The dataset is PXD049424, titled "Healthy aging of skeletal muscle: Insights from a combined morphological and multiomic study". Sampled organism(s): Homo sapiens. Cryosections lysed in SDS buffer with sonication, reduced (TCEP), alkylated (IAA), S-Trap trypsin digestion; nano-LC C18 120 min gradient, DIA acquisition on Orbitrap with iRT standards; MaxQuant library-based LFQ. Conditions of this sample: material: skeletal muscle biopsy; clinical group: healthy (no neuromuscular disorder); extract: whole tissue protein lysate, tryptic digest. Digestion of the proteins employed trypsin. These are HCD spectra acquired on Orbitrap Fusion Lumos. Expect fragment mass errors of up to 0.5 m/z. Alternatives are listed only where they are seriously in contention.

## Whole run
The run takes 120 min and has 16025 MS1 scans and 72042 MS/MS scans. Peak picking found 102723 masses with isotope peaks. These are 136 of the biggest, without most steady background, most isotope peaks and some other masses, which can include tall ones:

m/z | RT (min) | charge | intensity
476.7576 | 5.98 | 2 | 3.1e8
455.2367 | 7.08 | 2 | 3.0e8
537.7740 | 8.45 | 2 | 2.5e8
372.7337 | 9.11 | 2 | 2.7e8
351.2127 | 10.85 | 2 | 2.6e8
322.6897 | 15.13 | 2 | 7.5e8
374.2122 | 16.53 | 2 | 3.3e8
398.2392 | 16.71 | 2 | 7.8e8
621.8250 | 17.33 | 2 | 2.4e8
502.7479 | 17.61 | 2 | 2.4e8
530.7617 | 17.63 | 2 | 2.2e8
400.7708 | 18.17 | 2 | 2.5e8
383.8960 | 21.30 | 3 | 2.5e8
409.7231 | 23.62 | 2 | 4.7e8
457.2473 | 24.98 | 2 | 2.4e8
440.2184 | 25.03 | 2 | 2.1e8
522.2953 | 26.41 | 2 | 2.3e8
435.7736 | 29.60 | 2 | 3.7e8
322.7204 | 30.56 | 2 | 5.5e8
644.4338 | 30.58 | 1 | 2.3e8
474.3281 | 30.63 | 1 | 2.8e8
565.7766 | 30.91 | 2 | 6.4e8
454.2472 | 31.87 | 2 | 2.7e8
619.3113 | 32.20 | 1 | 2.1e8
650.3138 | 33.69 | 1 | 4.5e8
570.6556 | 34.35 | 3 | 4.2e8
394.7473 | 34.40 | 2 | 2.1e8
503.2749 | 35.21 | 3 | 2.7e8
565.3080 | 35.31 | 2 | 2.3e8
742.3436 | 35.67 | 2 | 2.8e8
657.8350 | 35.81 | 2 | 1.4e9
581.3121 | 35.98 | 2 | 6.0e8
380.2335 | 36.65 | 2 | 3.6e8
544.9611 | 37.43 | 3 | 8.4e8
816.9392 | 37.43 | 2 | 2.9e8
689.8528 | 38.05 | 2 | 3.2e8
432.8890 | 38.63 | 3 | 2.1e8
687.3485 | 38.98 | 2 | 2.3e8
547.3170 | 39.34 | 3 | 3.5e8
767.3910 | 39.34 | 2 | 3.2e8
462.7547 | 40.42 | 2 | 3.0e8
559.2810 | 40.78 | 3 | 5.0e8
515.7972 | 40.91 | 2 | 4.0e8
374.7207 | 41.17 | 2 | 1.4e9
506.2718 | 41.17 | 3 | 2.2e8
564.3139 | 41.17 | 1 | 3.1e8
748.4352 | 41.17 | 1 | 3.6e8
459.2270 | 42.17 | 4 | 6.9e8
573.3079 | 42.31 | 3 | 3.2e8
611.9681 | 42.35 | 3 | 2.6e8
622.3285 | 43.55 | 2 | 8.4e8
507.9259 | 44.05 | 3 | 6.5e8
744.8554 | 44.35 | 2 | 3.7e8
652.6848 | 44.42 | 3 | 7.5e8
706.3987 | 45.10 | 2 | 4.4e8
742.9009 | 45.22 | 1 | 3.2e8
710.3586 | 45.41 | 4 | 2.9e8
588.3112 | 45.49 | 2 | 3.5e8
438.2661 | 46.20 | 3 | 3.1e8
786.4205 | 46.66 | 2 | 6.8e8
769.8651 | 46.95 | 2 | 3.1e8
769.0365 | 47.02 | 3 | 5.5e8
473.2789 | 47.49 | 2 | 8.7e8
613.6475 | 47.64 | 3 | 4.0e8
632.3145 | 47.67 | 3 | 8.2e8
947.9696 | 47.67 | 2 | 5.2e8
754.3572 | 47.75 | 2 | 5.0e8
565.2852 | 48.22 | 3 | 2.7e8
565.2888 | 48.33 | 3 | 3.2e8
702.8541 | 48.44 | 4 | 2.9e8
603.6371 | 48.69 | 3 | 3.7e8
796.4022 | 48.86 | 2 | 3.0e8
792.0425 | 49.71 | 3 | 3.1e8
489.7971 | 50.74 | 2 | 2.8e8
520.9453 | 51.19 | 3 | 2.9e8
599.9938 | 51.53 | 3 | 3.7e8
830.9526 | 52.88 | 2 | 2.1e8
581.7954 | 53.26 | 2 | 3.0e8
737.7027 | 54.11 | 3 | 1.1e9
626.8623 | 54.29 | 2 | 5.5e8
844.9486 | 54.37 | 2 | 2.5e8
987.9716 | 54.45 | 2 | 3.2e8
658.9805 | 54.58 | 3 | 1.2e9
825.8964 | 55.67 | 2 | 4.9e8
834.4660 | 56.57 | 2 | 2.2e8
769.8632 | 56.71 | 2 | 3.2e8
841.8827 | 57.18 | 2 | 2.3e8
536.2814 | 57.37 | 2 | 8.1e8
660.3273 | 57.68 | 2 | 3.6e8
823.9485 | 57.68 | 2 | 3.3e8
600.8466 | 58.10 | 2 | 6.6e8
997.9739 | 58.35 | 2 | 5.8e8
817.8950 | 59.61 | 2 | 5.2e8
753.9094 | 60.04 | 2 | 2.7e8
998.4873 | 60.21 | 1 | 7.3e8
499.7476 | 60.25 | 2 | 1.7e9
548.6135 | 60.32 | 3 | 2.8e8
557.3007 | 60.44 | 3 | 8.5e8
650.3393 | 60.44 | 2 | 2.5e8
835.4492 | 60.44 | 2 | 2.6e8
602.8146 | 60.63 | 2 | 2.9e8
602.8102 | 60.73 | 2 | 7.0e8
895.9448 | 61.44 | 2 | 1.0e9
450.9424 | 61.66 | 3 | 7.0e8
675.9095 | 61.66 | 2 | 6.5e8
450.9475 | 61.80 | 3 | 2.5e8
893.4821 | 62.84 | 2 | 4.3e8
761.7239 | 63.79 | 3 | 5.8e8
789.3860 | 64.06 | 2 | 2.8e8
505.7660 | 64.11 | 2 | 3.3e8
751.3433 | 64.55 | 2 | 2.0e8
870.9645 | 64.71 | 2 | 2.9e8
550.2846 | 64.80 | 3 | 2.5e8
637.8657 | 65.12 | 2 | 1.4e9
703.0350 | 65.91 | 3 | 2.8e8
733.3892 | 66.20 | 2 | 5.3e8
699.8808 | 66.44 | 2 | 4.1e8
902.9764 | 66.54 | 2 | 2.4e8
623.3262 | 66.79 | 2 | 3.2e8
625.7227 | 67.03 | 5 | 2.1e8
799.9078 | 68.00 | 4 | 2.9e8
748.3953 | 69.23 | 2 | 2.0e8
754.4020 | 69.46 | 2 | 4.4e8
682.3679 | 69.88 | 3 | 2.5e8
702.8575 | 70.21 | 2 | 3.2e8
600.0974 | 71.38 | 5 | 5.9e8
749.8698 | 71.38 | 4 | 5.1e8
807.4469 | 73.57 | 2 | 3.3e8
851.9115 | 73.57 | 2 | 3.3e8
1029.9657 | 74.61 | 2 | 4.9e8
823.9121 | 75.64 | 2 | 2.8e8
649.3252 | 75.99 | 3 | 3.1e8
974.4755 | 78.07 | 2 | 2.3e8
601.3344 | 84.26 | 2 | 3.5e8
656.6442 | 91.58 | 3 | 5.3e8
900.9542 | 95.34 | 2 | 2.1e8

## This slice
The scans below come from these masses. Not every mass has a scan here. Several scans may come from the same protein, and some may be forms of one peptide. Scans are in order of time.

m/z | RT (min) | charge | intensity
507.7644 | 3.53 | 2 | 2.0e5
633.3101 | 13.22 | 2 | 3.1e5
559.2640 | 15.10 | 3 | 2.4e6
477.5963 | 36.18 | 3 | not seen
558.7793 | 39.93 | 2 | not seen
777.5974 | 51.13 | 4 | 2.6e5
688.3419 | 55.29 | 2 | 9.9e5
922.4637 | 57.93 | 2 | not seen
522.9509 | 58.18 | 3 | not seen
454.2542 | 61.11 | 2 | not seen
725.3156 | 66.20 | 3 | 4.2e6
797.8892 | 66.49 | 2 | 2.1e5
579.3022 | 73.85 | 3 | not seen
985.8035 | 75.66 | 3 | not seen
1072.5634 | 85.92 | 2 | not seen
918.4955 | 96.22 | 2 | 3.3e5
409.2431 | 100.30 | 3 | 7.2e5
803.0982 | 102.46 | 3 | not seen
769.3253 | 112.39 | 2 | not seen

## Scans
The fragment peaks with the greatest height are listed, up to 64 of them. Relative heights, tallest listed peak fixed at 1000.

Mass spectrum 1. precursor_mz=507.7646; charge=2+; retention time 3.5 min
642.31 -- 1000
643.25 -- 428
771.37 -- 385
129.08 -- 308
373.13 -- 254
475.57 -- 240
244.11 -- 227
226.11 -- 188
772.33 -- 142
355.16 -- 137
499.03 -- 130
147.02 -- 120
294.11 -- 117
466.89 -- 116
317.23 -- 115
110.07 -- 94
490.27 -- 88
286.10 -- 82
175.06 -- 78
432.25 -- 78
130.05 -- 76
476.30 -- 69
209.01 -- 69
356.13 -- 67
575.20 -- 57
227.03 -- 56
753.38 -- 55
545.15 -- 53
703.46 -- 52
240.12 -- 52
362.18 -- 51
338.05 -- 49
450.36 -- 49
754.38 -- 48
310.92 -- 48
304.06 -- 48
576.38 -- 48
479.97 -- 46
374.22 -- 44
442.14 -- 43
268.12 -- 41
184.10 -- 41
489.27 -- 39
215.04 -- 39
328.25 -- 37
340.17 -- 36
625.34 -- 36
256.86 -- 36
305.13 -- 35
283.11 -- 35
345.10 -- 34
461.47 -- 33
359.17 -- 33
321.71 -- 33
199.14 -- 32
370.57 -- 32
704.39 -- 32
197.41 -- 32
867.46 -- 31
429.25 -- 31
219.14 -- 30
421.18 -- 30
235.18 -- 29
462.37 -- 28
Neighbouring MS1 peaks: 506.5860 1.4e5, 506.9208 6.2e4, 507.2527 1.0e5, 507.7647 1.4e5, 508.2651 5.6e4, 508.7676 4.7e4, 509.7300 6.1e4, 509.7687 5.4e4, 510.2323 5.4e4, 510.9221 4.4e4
Explained peaks: y1+ +R at 175.06; y2+ +E at 304.06; y3+ +Q at 432.25; y5+ +PL at 642.31; y6+ +E at 771.37; b2+ +DK at 244.11; b3+ +E at 373.13; y2-H2O+ at 286.10; y5-NH3+ at 625.34; y6-H2O+ at 753.38; b2-H2O+ at 226.11; b3-H2O+ at 355.16; a3+ at 345.10; precursor-H2O++ at 499.03; b3+ M+1 at 374.22; y5+ M+1 at 643.25; y6+ M+1 at 772.33
Match: DKEPLQER 0.99

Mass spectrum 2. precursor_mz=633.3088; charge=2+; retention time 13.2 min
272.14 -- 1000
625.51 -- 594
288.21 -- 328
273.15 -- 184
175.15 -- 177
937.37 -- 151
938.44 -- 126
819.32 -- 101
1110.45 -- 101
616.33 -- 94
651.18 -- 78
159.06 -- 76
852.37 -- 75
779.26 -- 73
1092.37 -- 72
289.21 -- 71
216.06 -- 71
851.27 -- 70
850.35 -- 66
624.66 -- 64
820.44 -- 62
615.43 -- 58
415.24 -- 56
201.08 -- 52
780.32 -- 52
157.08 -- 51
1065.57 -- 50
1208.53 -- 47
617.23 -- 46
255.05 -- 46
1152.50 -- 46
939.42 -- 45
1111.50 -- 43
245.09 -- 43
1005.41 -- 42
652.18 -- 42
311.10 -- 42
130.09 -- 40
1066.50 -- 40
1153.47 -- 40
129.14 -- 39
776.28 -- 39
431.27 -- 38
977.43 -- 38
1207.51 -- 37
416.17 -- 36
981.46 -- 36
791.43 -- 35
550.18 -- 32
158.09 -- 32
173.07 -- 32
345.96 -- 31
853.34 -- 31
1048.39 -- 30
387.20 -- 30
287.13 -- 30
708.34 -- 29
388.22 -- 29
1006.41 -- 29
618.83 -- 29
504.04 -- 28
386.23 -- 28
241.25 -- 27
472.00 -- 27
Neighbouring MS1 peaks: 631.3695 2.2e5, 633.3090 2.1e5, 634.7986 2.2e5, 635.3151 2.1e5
Explained peaks: y1+ +R at 175.15; y2+ +P at 272.14; y3+ +D at 387.20; y4+ +Y at 550.18; y5+ +T at 651.18; y6+ +Q at 779.26; y7+ +A at 850.35; y8+ +S at 937.37; y9+ +Q at 1065.57; y10+ +S at 1152.50; b2+ +IS at 201.08; y1-H2O+ at 157.08; y2-NH3+ at 255.05; y9-NH3+ at 1048.39; b3-H2O+ at 311.10; b9-NH3+ at 977.43; a2+ at 173.07; y5+ M+1 at 652.18; y9+ M+1 at 1066.50; y10+ M+1 at 1153.47
Match: ISQSAQTYDPR 0.99

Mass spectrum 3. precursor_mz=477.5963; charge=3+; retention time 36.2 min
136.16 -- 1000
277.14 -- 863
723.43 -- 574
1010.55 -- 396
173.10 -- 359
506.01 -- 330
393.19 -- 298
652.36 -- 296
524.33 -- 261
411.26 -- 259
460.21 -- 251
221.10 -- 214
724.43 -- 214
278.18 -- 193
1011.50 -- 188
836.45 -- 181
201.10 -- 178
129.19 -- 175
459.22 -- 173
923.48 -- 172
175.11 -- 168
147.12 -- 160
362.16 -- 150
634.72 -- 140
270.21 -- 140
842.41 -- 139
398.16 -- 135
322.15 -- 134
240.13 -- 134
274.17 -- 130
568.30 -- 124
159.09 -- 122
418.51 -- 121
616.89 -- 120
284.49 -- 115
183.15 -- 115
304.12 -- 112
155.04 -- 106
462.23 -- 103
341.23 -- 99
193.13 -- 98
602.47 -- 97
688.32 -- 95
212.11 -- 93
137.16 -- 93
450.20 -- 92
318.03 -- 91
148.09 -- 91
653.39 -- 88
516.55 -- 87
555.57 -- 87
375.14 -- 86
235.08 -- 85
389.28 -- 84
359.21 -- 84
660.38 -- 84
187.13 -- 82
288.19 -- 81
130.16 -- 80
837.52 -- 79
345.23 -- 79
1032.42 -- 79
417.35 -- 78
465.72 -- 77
Explained peaks: y1+ +R at 175.11; y2+ +V at 274.17; y3+ +H at 411.26; y4+ +L at 524.33; y5+ +Q at 652.36; y6+ +A at 723.43; y6++ at 362.16; y7+ +I at 836.45; y8+ +S at 923.48; y8++ at 462.23; y9+ +S at 1010.55; y9++ at 506.01; y10++ +V at 555.57; b2+ +YG at 221.10; b3+ +T at 322.15; y12-H2O+++ at 417.35; b3-H2O+ at 304.12; a2+ at 193.13; y3-H2O+ or a4+ at 393.19; imm. Y at 136.16; y5+ M+1 at 653.39; y6+ M+1 at 724.43; y7+ M+1 at 837.52; y9+ M+1 at 1011.50
Match: YGTVSSIAQLHVR 0.99

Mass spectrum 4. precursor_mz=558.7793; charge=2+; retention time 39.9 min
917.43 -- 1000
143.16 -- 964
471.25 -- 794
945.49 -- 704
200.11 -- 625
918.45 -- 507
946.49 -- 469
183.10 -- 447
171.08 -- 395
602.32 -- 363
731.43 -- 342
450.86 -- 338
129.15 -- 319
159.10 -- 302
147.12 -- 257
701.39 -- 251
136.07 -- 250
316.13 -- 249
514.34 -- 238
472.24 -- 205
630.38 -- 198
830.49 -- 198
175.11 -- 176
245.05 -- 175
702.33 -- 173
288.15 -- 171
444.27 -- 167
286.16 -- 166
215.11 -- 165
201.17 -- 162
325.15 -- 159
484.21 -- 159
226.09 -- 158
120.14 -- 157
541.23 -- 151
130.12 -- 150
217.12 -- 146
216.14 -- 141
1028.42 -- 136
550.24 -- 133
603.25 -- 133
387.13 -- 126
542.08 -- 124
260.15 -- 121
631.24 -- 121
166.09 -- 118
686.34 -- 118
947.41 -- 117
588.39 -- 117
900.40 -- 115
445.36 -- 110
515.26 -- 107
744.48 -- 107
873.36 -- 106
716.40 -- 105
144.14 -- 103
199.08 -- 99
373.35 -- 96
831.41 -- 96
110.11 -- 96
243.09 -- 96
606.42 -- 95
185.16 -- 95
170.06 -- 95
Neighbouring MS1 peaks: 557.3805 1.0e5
Explained peaks: y1+ +K at 147.12; y4+ +PQV at 471.25; y5+ +M at 602.32; y6+ +E at 731.43; y7+ +W at 917.43; b2+ +AQ at 200.11; y1-H2O+ at 129.15; y7-NH3+ at 900.40; b2-NH3+ at 183.10; imm. W at 159.10; y4+ M+1 at 472.24; y5+ M+1 at 603.25; y7+ M+1 at 918.45
Match: AQWEMPQVK 0.99

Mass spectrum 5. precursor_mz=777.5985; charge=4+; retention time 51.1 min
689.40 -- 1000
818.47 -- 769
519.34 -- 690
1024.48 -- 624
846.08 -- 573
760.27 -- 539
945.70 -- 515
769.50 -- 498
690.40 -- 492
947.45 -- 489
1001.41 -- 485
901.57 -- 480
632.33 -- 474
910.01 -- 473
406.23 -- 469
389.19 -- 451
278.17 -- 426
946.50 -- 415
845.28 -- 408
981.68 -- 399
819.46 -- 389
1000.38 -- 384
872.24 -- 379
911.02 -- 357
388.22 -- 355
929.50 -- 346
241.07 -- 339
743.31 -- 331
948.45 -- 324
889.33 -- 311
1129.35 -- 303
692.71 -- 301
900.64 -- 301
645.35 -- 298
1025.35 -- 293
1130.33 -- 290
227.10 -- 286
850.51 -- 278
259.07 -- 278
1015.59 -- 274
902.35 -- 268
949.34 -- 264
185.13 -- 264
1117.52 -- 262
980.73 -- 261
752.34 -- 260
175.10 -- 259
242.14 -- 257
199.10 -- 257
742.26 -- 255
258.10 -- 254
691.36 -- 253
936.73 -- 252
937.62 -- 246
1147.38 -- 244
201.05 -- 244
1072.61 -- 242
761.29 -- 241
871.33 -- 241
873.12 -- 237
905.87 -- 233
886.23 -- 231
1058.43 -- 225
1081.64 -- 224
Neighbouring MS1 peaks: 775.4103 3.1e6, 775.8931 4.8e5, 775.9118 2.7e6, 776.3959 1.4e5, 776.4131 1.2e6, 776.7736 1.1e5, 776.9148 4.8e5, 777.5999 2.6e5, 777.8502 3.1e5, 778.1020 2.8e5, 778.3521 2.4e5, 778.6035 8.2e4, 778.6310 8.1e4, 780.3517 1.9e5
Explained peaks: y2+ +MK at 278.17; y3+ +Q at 406.23; y4+ +L at 519.34; y5+ +L at 632.33; y6+ +G at 689.40; y7+ +E at 818.47; y8+ +E at 947.45; y10+ +GL at 1117.52; y13++ +KEE at 752.34; y15++ +GE at 845.28; y16++ +E at 910.01; y17++ +A at 945.70; b6+ at 760.27; b7+ +E at 889.33; b9+ +EE at 1147.38; b11++ +AA at 645.35; b18++ at 1024.48; y3-H2O+ at 388.22; b2-H2O+ at 227.10; b6-H2O+ at 742.26; b7-H2O+ at 871.33; b8-H2O+ at 1000.38; b8-NH3+ at 1001.41; b18-H2O++ at 1015.59; y6+ M+1 at 690.40; b6+ M+1 at 761.29; y7+ M+1 at 819.46; y8+ M+1 at 948.45
Match: EDEEKEEEEAAEGEKEEGLEEGLLQMK 0.99

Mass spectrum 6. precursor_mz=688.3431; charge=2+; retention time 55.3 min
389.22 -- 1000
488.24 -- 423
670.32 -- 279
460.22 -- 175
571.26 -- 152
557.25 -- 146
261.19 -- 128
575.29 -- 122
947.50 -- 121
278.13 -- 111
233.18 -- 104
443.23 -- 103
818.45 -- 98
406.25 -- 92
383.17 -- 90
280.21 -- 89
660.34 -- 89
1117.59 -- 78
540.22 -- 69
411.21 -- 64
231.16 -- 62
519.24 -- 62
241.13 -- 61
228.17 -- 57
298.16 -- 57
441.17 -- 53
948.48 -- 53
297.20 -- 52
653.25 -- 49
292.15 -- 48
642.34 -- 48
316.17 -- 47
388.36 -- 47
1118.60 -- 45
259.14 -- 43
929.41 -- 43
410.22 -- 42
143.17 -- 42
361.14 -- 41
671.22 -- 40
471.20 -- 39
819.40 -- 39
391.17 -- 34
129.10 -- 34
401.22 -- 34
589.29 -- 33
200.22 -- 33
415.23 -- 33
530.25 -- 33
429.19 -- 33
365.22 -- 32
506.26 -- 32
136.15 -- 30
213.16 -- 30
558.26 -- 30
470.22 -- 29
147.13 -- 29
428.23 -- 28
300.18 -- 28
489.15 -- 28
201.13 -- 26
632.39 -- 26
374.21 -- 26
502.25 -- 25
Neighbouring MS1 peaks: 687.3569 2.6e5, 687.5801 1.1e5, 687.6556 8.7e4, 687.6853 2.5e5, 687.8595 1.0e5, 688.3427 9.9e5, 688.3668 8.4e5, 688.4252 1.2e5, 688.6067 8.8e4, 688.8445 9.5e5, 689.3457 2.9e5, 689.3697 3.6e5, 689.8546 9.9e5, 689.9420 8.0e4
Relative to scan 5, this peptide measures about 1731.69 Da lighter. Shared peaks include that scan's y2+, y3+, y4+, y5+, y7+, y8+ and y10+.
Explained peaks: y1+ +K at 147.13; y2+ +M at 278.13; y3+ +Q at 406.25; y4+ +L at 519.24; y5+ +L at 632.39; y7+ +EG at 818.45; y8+ +E at 947.50; y10+ +GL at 1117.59; b2+ +EE at 259.14; b3+ +G at 316.17; b4+ +L at 429.19; b5+ +E at 558.26; y1-H2O+ at 129.10; y2-NH3+ at 261.19; y3-NH3+ at 389.22; y4-NH3+ at 502.25; y8-H2O+ at 929.41; b2-H2O+ at 241.13; b3-H2O+ at 298.16; b4-H2O+ at 411.21; b5-H2O+ at 540.22; a2+ at 231.16; a4+ at 401.22; a5+ at 530.25; y7+ M+1 at 819.40; y8+ M+1 at 948.48; y10+ M+1 at 1118.60
Match: EEGLEEGLLQMK 0.99

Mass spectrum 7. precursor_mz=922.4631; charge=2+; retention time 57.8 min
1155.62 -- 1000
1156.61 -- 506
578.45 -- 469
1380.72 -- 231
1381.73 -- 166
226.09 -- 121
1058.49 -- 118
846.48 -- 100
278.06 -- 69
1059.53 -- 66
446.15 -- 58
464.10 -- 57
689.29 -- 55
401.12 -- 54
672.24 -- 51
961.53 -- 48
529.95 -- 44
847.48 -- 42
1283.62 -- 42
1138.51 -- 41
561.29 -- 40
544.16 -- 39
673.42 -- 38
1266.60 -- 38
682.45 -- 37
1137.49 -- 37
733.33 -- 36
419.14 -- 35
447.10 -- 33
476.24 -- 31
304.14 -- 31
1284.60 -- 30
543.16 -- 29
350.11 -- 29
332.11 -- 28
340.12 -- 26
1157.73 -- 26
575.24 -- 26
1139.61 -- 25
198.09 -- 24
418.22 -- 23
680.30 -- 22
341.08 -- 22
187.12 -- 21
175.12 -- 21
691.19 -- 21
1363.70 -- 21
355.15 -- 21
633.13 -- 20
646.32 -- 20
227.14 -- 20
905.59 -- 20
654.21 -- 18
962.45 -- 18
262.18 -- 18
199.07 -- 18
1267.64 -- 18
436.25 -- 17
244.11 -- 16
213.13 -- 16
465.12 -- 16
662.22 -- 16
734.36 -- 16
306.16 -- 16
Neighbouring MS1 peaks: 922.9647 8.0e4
Explained peaks: y1+ +R at 175.12; y2+ +S at 262.18; y4+ +TL at 476.24; y5+ +V at 575.24; y6+ +A at 646.32; y7+ +S at 733.33; y8+ +L at 846.48; y9+ +D at 961.53; y10+ +P at 1058.49; y10++ at 529.95; y11+ +P at 1155.62; y11++ at 578.45; y12+ +Q at 1283.62; y13+ +P at 1380.72; b2+ +EG at 187.12; b3+ +Y at 350.11; b4+ +N at 464.10; b5+ +P at 561.29; b6+ +Q at 689.29; y2-H2O+ at 244.11; y11-NH3+ at 1138.51; y12-NH3+ at 1266.60; y13-NH3+ at 1363.70; b3-H2O+ at 332.11; b4-H2O+ at 446.15; b5-H2O+ at 543.16; b5-NH3+ at 544.16; b6-NH3+ at 672.24; b4+ M+1 at 465.12; y7+ M+1 at 734.36; y8+ M+1 at 847.48; y9+ M+1 at 962.45; y10+ M+1 at 1059.53; y11-NH3+ M+1 at 1139.61; y11+ M+1 at 1156.61; y12-NH3+ M+1 at 1267.64; y12+ M+1 at 1284.60; y13+ M+1 at 1381.73
Match: EGYNPQPPDLSAVTLSR 0.99

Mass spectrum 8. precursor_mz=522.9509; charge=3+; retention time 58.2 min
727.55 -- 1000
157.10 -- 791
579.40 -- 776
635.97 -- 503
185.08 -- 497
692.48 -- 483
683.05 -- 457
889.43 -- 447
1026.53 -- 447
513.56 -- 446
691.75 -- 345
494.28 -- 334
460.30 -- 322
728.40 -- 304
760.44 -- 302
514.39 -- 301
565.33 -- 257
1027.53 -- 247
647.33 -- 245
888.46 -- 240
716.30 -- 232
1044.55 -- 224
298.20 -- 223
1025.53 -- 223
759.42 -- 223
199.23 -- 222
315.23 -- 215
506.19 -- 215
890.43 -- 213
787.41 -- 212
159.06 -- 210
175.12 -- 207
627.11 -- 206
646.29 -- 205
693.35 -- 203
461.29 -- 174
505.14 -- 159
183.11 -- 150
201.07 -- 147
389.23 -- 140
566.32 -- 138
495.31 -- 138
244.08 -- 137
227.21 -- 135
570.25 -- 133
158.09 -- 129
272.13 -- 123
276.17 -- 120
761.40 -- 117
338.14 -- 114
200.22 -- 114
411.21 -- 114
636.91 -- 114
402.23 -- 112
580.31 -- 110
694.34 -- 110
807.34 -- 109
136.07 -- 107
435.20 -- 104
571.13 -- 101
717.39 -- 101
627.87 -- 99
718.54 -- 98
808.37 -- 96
Explained peaks: y1+ +R at 175.12; y2+ +T at 276.17; y3+ +L at 389.23; y4+ +A at 460.30; y5+ +W at 646.29; y6+ +L at 759.42; y7+ +E at 888.46; y8+ +H at 1025.53; y8++ at 513.56; y9++ +I at 570.25; y11++ +EN(deam) at 691.75; y12++ +A at 727.55; b2+ +LA at 185.08; b4-H2O+ at 411.21; a2+ or y1-H2O+ at 157.10; imm. W at 159.06
Match: LAEN(deam)IHELWALTR 0.45; alternatively other 0.55

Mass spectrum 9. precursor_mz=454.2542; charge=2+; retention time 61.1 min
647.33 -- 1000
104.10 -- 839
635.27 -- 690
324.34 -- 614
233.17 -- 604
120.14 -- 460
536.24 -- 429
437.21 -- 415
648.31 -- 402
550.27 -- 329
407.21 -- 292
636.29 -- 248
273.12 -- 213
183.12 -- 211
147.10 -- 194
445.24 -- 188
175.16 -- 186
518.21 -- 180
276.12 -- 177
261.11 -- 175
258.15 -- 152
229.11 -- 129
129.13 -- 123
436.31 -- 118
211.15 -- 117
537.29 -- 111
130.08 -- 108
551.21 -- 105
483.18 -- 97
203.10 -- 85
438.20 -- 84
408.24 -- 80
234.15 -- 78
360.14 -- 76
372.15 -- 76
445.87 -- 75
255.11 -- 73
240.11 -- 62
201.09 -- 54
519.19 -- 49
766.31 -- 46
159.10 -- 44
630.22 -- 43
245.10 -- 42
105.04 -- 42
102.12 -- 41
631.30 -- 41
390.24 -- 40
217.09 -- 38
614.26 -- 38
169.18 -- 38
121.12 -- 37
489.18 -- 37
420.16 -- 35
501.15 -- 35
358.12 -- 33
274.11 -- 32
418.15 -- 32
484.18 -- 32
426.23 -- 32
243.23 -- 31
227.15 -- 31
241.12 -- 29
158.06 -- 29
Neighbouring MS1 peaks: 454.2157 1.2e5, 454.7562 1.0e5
Explained peaks: y1+ +K at 147.10; y2+ +N at 261.11; y4+ +FQ at 536.24; y5+ +V at 635.27; b3+ +SGK at 273.12; b6+ +VFQ at 647.33; b6++ at 324.34; y1-H2O+ at 129.13; y4-H2O+ at 518.21; b3-H2O+ at 255.11; b5-H2O+ at 501.15; b6-NH3+ at 630.22; a3+ at 245.10; precursor-H2O++ at 445.24; imm. F at 120.14; y4+ M+1 at 537.29; y5+ M+1 at 636.29; b6+ M+1 at 648.31
Match: SGKVFQNK 0.80; alternatively FLPLFDR 0.05; alternatively other 0.15
Another sequence also explains some of the peaks.

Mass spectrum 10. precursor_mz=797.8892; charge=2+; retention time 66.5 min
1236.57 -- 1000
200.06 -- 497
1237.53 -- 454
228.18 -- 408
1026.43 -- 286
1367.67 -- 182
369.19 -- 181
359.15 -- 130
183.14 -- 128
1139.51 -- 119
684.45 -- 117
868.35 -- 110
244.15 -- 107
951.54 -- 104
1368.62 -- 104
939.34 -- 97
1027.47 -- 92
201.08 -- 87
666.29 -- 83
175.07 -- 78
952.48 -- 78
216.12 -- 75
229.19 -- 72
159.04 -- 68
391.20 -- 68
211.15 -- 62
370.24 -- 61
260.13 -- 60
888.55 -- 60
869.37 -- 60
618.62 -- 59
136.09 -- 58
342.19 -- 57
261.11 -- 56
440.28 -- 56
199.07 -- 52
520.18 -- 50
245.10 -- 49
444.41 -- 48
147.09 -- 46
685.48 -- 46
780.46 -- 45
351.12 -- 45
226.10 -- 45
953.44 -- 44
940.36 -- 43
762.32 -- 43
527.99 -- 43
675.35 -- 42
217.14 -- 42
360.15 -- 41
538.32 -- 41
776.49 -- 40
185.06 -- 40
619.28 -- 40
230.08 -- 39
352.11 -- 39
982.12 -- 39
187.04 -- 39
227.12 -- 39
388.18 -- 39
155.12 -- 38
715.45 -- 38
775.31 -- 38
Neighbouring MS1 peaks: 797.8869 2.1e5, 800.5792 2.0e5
Explained peaks: y1+ +R at 175.07; y3+ +SE at 391.20; y5+ +FQ at 666.29; y7+ +AM at 868.35; y8+ +A at 939.34; y9+ +S at 1026.43; y10+ +L at 1139.51; y11+ +P at 1236.57; y12+ +M at 1367.67; y12++ at 684.45; b2+ +NI at 228.18; b3+ +M at 359.15; b2-NH3+ at 211.15; b3-NH3+ at 342.19; b8-H2O+ at 780.46; a2+ at 200.06; b3+ M+1 at 360.15; y7+ M+1 at 869.37; y8+ M+1 at 940.36; y9+ M+1 at 1027.47; y11+ M+1 at 1237.53; y12+ M+1 at 1368.62
Match: NIMPLSAAMFQSER 0.99

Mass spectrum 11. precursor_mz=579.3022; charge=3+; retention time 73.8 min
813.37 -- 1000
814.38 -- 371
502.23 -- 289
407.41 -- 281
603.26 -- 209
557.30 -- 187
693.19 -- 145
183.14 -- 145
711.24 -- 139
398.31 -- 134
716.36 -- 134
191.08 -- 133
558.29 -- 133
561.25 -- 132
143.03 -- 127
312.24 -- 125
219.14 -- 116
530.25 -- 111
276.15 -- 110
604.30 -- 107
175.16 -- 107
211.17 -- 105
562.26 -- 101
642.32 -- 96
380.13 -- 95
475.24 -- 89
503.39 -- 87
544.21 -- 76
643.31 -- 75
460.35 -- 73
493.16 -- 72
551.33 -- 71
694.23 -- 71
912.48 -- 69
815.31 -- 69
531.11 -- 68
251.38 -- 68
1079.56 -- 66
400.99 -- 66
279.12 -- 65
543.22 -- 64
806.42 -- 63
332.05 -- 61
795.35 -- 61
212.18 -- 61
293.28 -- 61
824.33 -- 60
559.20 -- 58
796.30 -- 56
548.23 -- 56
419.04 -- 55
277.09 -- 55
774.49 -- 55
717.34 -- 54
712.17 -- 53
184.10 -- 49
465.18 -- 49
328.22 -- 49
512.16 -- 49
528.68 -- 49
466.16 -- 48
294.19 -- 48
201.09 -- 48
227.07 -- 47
Explained peaks: y1+ +R at 175.16; y2+ +T at 276.15; y4+ +PE at 502.23; y5+ +T at 603.26; y6+ +L at 716.36; y7+ +P at 813.37; y7++ at 407.41; y8+ +V at 912.48; b2+ +SM at 219.14; b3+ +L at 332.05; b4+ +S at 419.04; b5+ +E at 548.23; b6+ +Y at 711.24; b7+ +I at 824.33; y7-H2O++ at 398.31; b5-H2O+ at 530.25; b6-H2O+ at 693.19; b7-H2O+ at 806.42; a2+ at 191.08; y4+ M+1 at 503.39; y5+ M+1 at 604.30; b6-H2O+ M+1 at 694.23; b6+ M+1 at 712.17; y6+ M+1 at 717.34; y7+ M+1 at 814.38
Match: SMLSEYIVPLTPETR 0.99

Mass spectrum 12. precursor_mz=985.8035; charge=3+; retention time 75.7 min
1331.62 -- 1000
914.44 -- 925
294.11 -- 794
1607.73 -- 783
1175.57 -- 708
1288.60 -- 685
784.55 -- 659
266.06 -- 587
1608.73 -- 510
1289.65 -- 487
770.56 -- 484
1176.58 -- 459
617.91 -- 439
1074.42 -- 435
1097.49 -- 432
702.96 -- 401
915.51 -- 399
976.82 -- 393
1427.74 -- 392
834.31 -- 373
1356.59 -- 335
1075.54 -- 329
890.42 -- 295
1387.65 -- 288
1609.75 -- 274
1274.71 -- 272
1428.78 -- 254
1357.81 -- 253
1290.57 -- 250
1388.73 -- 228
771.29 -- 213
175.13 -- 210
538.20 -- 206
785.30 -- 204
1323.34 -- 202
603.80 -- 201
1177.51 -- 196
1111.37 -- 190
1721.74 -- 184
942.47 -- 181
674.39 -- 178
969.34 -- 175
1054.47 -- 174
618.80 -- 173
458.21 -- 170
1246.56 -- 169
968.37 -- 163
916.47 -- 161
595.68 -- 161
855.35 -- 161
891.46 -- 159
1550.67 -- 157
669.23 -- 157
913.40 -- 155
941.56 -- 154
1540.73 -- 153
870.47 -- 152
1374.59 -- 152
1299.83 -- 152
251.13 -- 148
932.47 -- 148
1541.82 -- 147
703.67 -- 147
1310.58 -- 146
Explained peaks: y1+ +R at 175.13; y9++ at 458.21; y22++ at 1274.71; b13++ at 834.31; b14++ +L at 890.42; b7-H2O+ at 968.37; b7-NH3+ at 969.34; b21-H2O++ at 1246.56; a2+ at 251.13; y10++ or b4-NH3+ at 538.20
Match: DYEFMWNPHLGYILTC(cam)PSN(deam)LGTGLR 0.25; alternatively DYEFMWNPHLGYILTC(cam)PSNLGTGLR as its M+1 isotope 0.25; alternatively DYEFMWN(deam)PHLGYILTC(cam)PSNLGTGLR 0.10; alternatively other 0.40

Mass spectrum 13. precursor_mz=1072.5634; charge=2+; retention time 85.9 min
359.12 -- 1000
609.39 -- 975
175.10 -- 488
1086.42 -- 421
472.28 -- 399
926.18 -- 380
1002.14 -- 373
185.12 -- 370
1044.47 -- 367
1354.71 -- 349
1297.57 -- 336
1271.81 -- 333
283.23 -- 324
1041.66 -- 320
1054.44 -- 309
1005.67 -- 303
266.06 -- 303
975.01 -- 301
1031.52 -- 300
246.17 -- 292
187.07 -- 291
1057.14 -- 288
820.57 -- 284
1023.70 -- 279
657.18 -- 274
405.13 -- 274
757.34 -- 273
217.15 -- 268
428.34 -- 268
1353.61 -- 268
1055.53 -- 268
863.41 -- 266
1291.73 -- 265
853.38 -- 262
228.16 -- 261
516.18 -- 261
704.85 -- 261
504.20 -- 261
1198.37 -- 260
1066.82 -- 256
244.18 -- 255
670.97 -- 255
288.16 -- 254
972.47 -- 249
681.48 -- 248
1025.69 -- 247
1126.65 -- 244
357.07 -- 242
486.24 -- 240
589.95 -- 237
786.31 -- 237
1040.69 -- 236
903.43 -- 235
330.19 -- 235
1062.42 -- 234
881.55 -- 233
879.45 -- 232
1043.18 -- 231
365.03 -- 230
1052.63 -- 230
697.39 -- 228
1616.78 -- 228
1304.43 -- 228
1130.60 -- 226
Explained peaks: y1+ +R at 175.10; y2+ +A at 246.17; y3+ +L at 359.12; y4+ +I at 472.28; y5+ +H at 609.39; y9+ at 1086.42; y12+ +PAV at 1353.61; b2+ +VS at 187.07; b5+ +LFG at 504.20; y2-H2O+ at 228.16; b5-H2O+ at 486.24
Match: VSLFGTDAPAVVNC(triox)LHILAR 0.85; alternatively other 0.15

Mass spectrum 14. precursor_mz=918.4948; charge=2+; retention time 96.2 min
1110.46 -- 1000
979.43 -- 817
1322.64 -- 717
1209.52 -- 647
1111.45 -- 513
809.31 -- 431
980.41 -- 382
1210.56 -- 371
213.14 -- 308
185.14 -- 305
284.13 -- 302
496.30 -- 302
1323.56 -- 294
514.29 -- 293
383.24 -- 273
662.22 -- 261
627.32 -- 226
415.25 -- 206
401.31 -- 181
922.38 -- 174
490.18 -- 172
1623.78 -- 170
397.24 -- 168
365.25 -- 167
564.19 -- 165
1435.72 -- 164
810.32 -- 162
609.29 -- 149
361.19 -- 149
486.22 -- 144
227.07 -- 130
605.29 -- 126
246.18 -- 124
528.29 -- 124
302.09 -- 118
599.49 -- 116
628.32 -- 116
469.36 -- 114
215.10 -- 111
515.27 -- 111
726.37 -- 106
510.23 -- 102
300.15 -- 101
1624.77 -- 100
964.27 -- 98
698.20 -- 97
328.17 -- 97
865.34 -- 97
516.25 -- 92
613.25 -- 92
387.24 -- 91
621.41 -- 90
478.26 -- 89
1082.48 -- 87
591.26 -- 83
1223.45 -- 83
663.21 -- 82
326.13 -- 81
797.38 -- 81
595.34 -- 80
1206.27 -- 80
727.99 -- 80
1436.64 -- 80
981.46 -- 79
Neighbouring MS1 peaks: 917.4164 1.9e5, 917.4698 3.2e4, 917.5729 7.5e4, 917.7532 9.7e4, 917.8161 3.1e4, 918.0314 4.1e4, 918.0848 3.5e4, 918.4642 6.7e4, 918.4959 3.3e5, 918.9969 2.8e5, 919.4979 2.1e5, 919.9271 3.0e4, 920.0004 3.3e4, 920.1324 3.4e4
Explained peaks: y2+ +VK at 246.18; y3+ +D at 361.19; y4+ +E at 490.18; y6+ +GD at 662.22; y7+ +F at 809.31; y8+ +I at 922.38; y9+ +G at 979.43; y10+ +M at 1110.46; y11+ +V at 1209.52; y12+ +L at 1322.64; y13+ +L at 1435.72; y15+ +ST at 1623.78; b2+ +LV at 213.14; b3+ +S at 300.15; b4+ +T at 401.31; b5+ +L at 514.29; b6+ +L at 627.32; b7+ +V at 726.37; b4-H2O+ at 383.24; b5-H2O+ at 496.30; b6-H2O+ at 609.29; a2+ at 185.14; a5+ at 486.22; y5+ or y11++ at 605.29; b5+ M+1 at 515.27; b6+ M+1 at 628.32; y6+ M+1 at 663.21; y7+ M+1 at 810.32; y9+ M+1 at 980.41; y10+ M+1 at 1111.45; y11+ M+1 at 1210.56; y12+ M+1 at 1323.56; y13+ M+1 at 1436.64; y15+ M+1 at 1624.77
Match: LVSTLLVMGIFGDEDVK 0.99

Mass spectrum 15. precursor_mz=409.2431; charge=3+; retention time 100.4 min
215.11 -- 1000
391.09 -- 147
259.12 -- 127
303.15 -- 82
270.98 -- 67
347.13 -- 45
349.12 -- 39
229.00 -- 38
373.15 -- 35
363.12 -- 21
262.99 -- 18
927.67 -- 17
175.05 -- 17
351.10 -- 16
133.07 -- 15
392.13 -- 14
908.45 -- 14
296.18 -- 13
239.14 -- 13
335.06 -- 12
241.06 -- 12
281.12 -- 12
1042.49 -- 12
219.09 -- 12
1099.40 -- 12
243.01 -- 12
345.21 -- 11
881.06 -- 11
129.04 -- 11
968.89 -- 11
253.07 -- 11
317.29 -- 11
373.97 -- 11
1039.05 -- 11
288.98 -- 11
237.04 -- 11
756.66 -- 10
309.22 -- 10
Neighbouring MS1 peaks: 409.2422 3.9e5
Explained peaks: none made
Match: unknown

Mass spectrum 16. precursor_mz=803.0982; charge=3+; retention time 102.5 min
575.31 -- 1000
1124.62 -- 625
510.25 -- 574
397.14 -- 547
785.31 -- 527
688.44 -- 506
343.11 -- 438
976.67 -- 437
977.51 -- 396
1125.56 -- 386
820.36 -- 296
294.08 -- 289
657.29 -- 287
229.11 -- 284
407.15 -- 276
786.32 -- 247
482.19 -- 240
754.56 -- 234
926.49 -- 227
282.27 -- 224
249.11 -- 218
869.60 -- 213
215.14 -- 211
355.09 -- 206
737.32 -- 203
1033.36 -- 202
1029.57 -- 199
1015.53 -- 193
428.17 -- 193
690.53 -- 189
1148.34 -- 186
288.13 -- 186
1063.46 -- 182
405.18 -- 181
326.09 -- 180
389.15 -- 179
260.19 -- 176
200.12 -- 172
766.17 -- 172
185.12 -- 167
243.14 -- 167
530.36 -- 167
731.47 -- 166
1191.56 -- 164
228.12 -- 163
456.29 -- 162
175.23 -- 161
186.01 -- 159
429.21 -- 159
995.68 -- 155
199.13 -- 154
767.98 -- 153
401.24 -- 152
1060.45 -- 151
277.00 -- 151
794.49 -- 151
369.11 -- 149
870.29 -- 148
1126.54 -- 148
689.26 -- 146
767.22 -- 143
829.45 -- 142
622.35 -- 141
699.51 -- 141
Explained peaks: y2+ +LK at 260.19; y3+ +F at 407.15; y9+ at 1124.62; y12++ +VFH at 754.56; y13++ +M at 820.36; y14++ +V at 869.60; y15++ +L at 926.49; y16++ +T at 976.67; y17++ +I at 1033.36; b2+ +LD at 229.11; b3+ +N at 343.11; b4+ +I at 456.29; y2-NH3+ at 243.14; y3-H2O+ at 389.15; b3-NH3+ at 326.09; y9+ M+1 at 1125.56
Match: LDNITLVMVFHPQYLESFLK 0.99

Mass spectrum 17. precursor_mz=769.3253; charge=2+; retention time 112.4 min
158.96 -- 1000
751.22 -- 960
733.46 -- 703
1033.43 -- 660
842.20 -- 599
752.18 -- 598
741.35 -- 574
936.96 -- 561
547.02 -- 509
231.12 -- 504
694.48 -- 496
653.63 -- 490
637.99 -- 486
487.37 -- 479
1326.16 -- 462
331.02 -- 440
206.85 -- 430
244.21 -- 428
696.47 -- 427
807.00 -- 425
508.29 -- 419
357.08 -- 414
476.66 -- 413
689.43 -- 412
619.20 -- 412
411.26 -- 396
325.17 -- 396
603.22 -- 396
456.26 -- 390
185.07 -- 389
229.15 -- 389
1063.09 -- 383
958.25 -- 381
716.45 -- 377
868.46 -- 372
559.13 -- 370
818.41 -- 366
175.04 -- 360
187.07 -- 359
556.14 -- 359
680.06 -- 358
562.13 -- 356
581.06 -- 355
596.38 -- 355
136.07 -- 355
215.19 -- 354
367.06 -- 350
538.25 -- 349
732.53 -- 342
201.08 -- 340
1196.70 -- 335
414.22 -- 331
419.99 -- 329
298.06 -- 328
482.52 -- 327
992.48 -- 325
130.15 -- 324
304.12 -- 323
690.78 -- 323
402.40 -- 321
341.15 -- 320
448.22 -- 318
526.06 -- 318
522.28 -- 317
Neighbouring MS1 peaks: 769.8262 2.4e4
Explained peaks: none made
Match: no confident match

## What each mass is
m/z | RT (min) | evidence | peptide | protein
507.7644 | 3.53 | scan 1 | DKEPLQER | MYPN
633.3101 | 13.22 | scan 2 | ISQSAQTYDPR | RYR1
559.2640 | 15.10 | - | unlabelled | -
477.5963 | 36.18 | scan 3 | YGTVSSIAQLHVR | MYPN
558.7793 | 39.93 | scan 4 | AQWEMPQVK | RYR1
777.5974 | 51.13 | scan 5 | EDEEKEEEEAAEGEKEEGLEEGLLQMK | RYR1
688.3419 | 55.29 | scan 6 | EEGLEEGLLQMK | RYR1
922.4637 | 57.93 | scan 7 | EGYNPQPPDLSAVTLSR | RYR1
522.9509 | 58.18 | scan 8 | LAEN(deam)IHELWALTR (only a guess) | RYR1, if the peptide is right
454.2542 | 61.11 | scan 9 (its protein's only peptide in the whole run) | SGKVFQNK (uncertain) | HORMAD1, if the peptide is right (rests on one peptide)
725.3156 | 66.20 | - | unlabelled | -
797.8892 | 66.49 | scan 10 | NIMPLSAAMFQSER | RYR1
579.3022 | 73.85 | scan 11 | SMLSEYIVPLTPETR | RYR1
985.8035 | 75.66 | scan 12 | DYEFMWNPHLGYILTC(cam)PSN(deam)LGTGLR (only a guess) | CKB, if the peptide is right
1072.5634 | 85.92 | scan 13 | VSLFGTDAPAVVNC(triox)LHILAR | RYR1
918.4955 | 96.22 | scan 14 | LVSTLLVMGIFGDEDVK | RYR1
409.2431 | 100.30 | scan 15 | unlabelled | -
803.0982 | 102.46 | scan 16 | LDNITLVMVFHPQYLESFLK | SESN1 (or a close relative)
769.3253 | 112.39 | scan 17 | unlabelled | -

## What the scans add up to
- Scans 1 and 3: 2 peptides of Myopalladin (MYPN, Q86TC9). These scans cover residues 521-533 and 1062-1069 of its 1320 residues.
- Scans 2, 4, 5, 6, 7, 10, 11, 13 and 14: 9 peptides of Ryanodine receptor 1 (RYR1, P21817). These scans cover residues 1570-1583, 1728-1742, 1844-1860, 1904-1930, 2842-2869, 3054-3073 and 4202-4210 of its 5038 residues. Scan 8 may belong here too.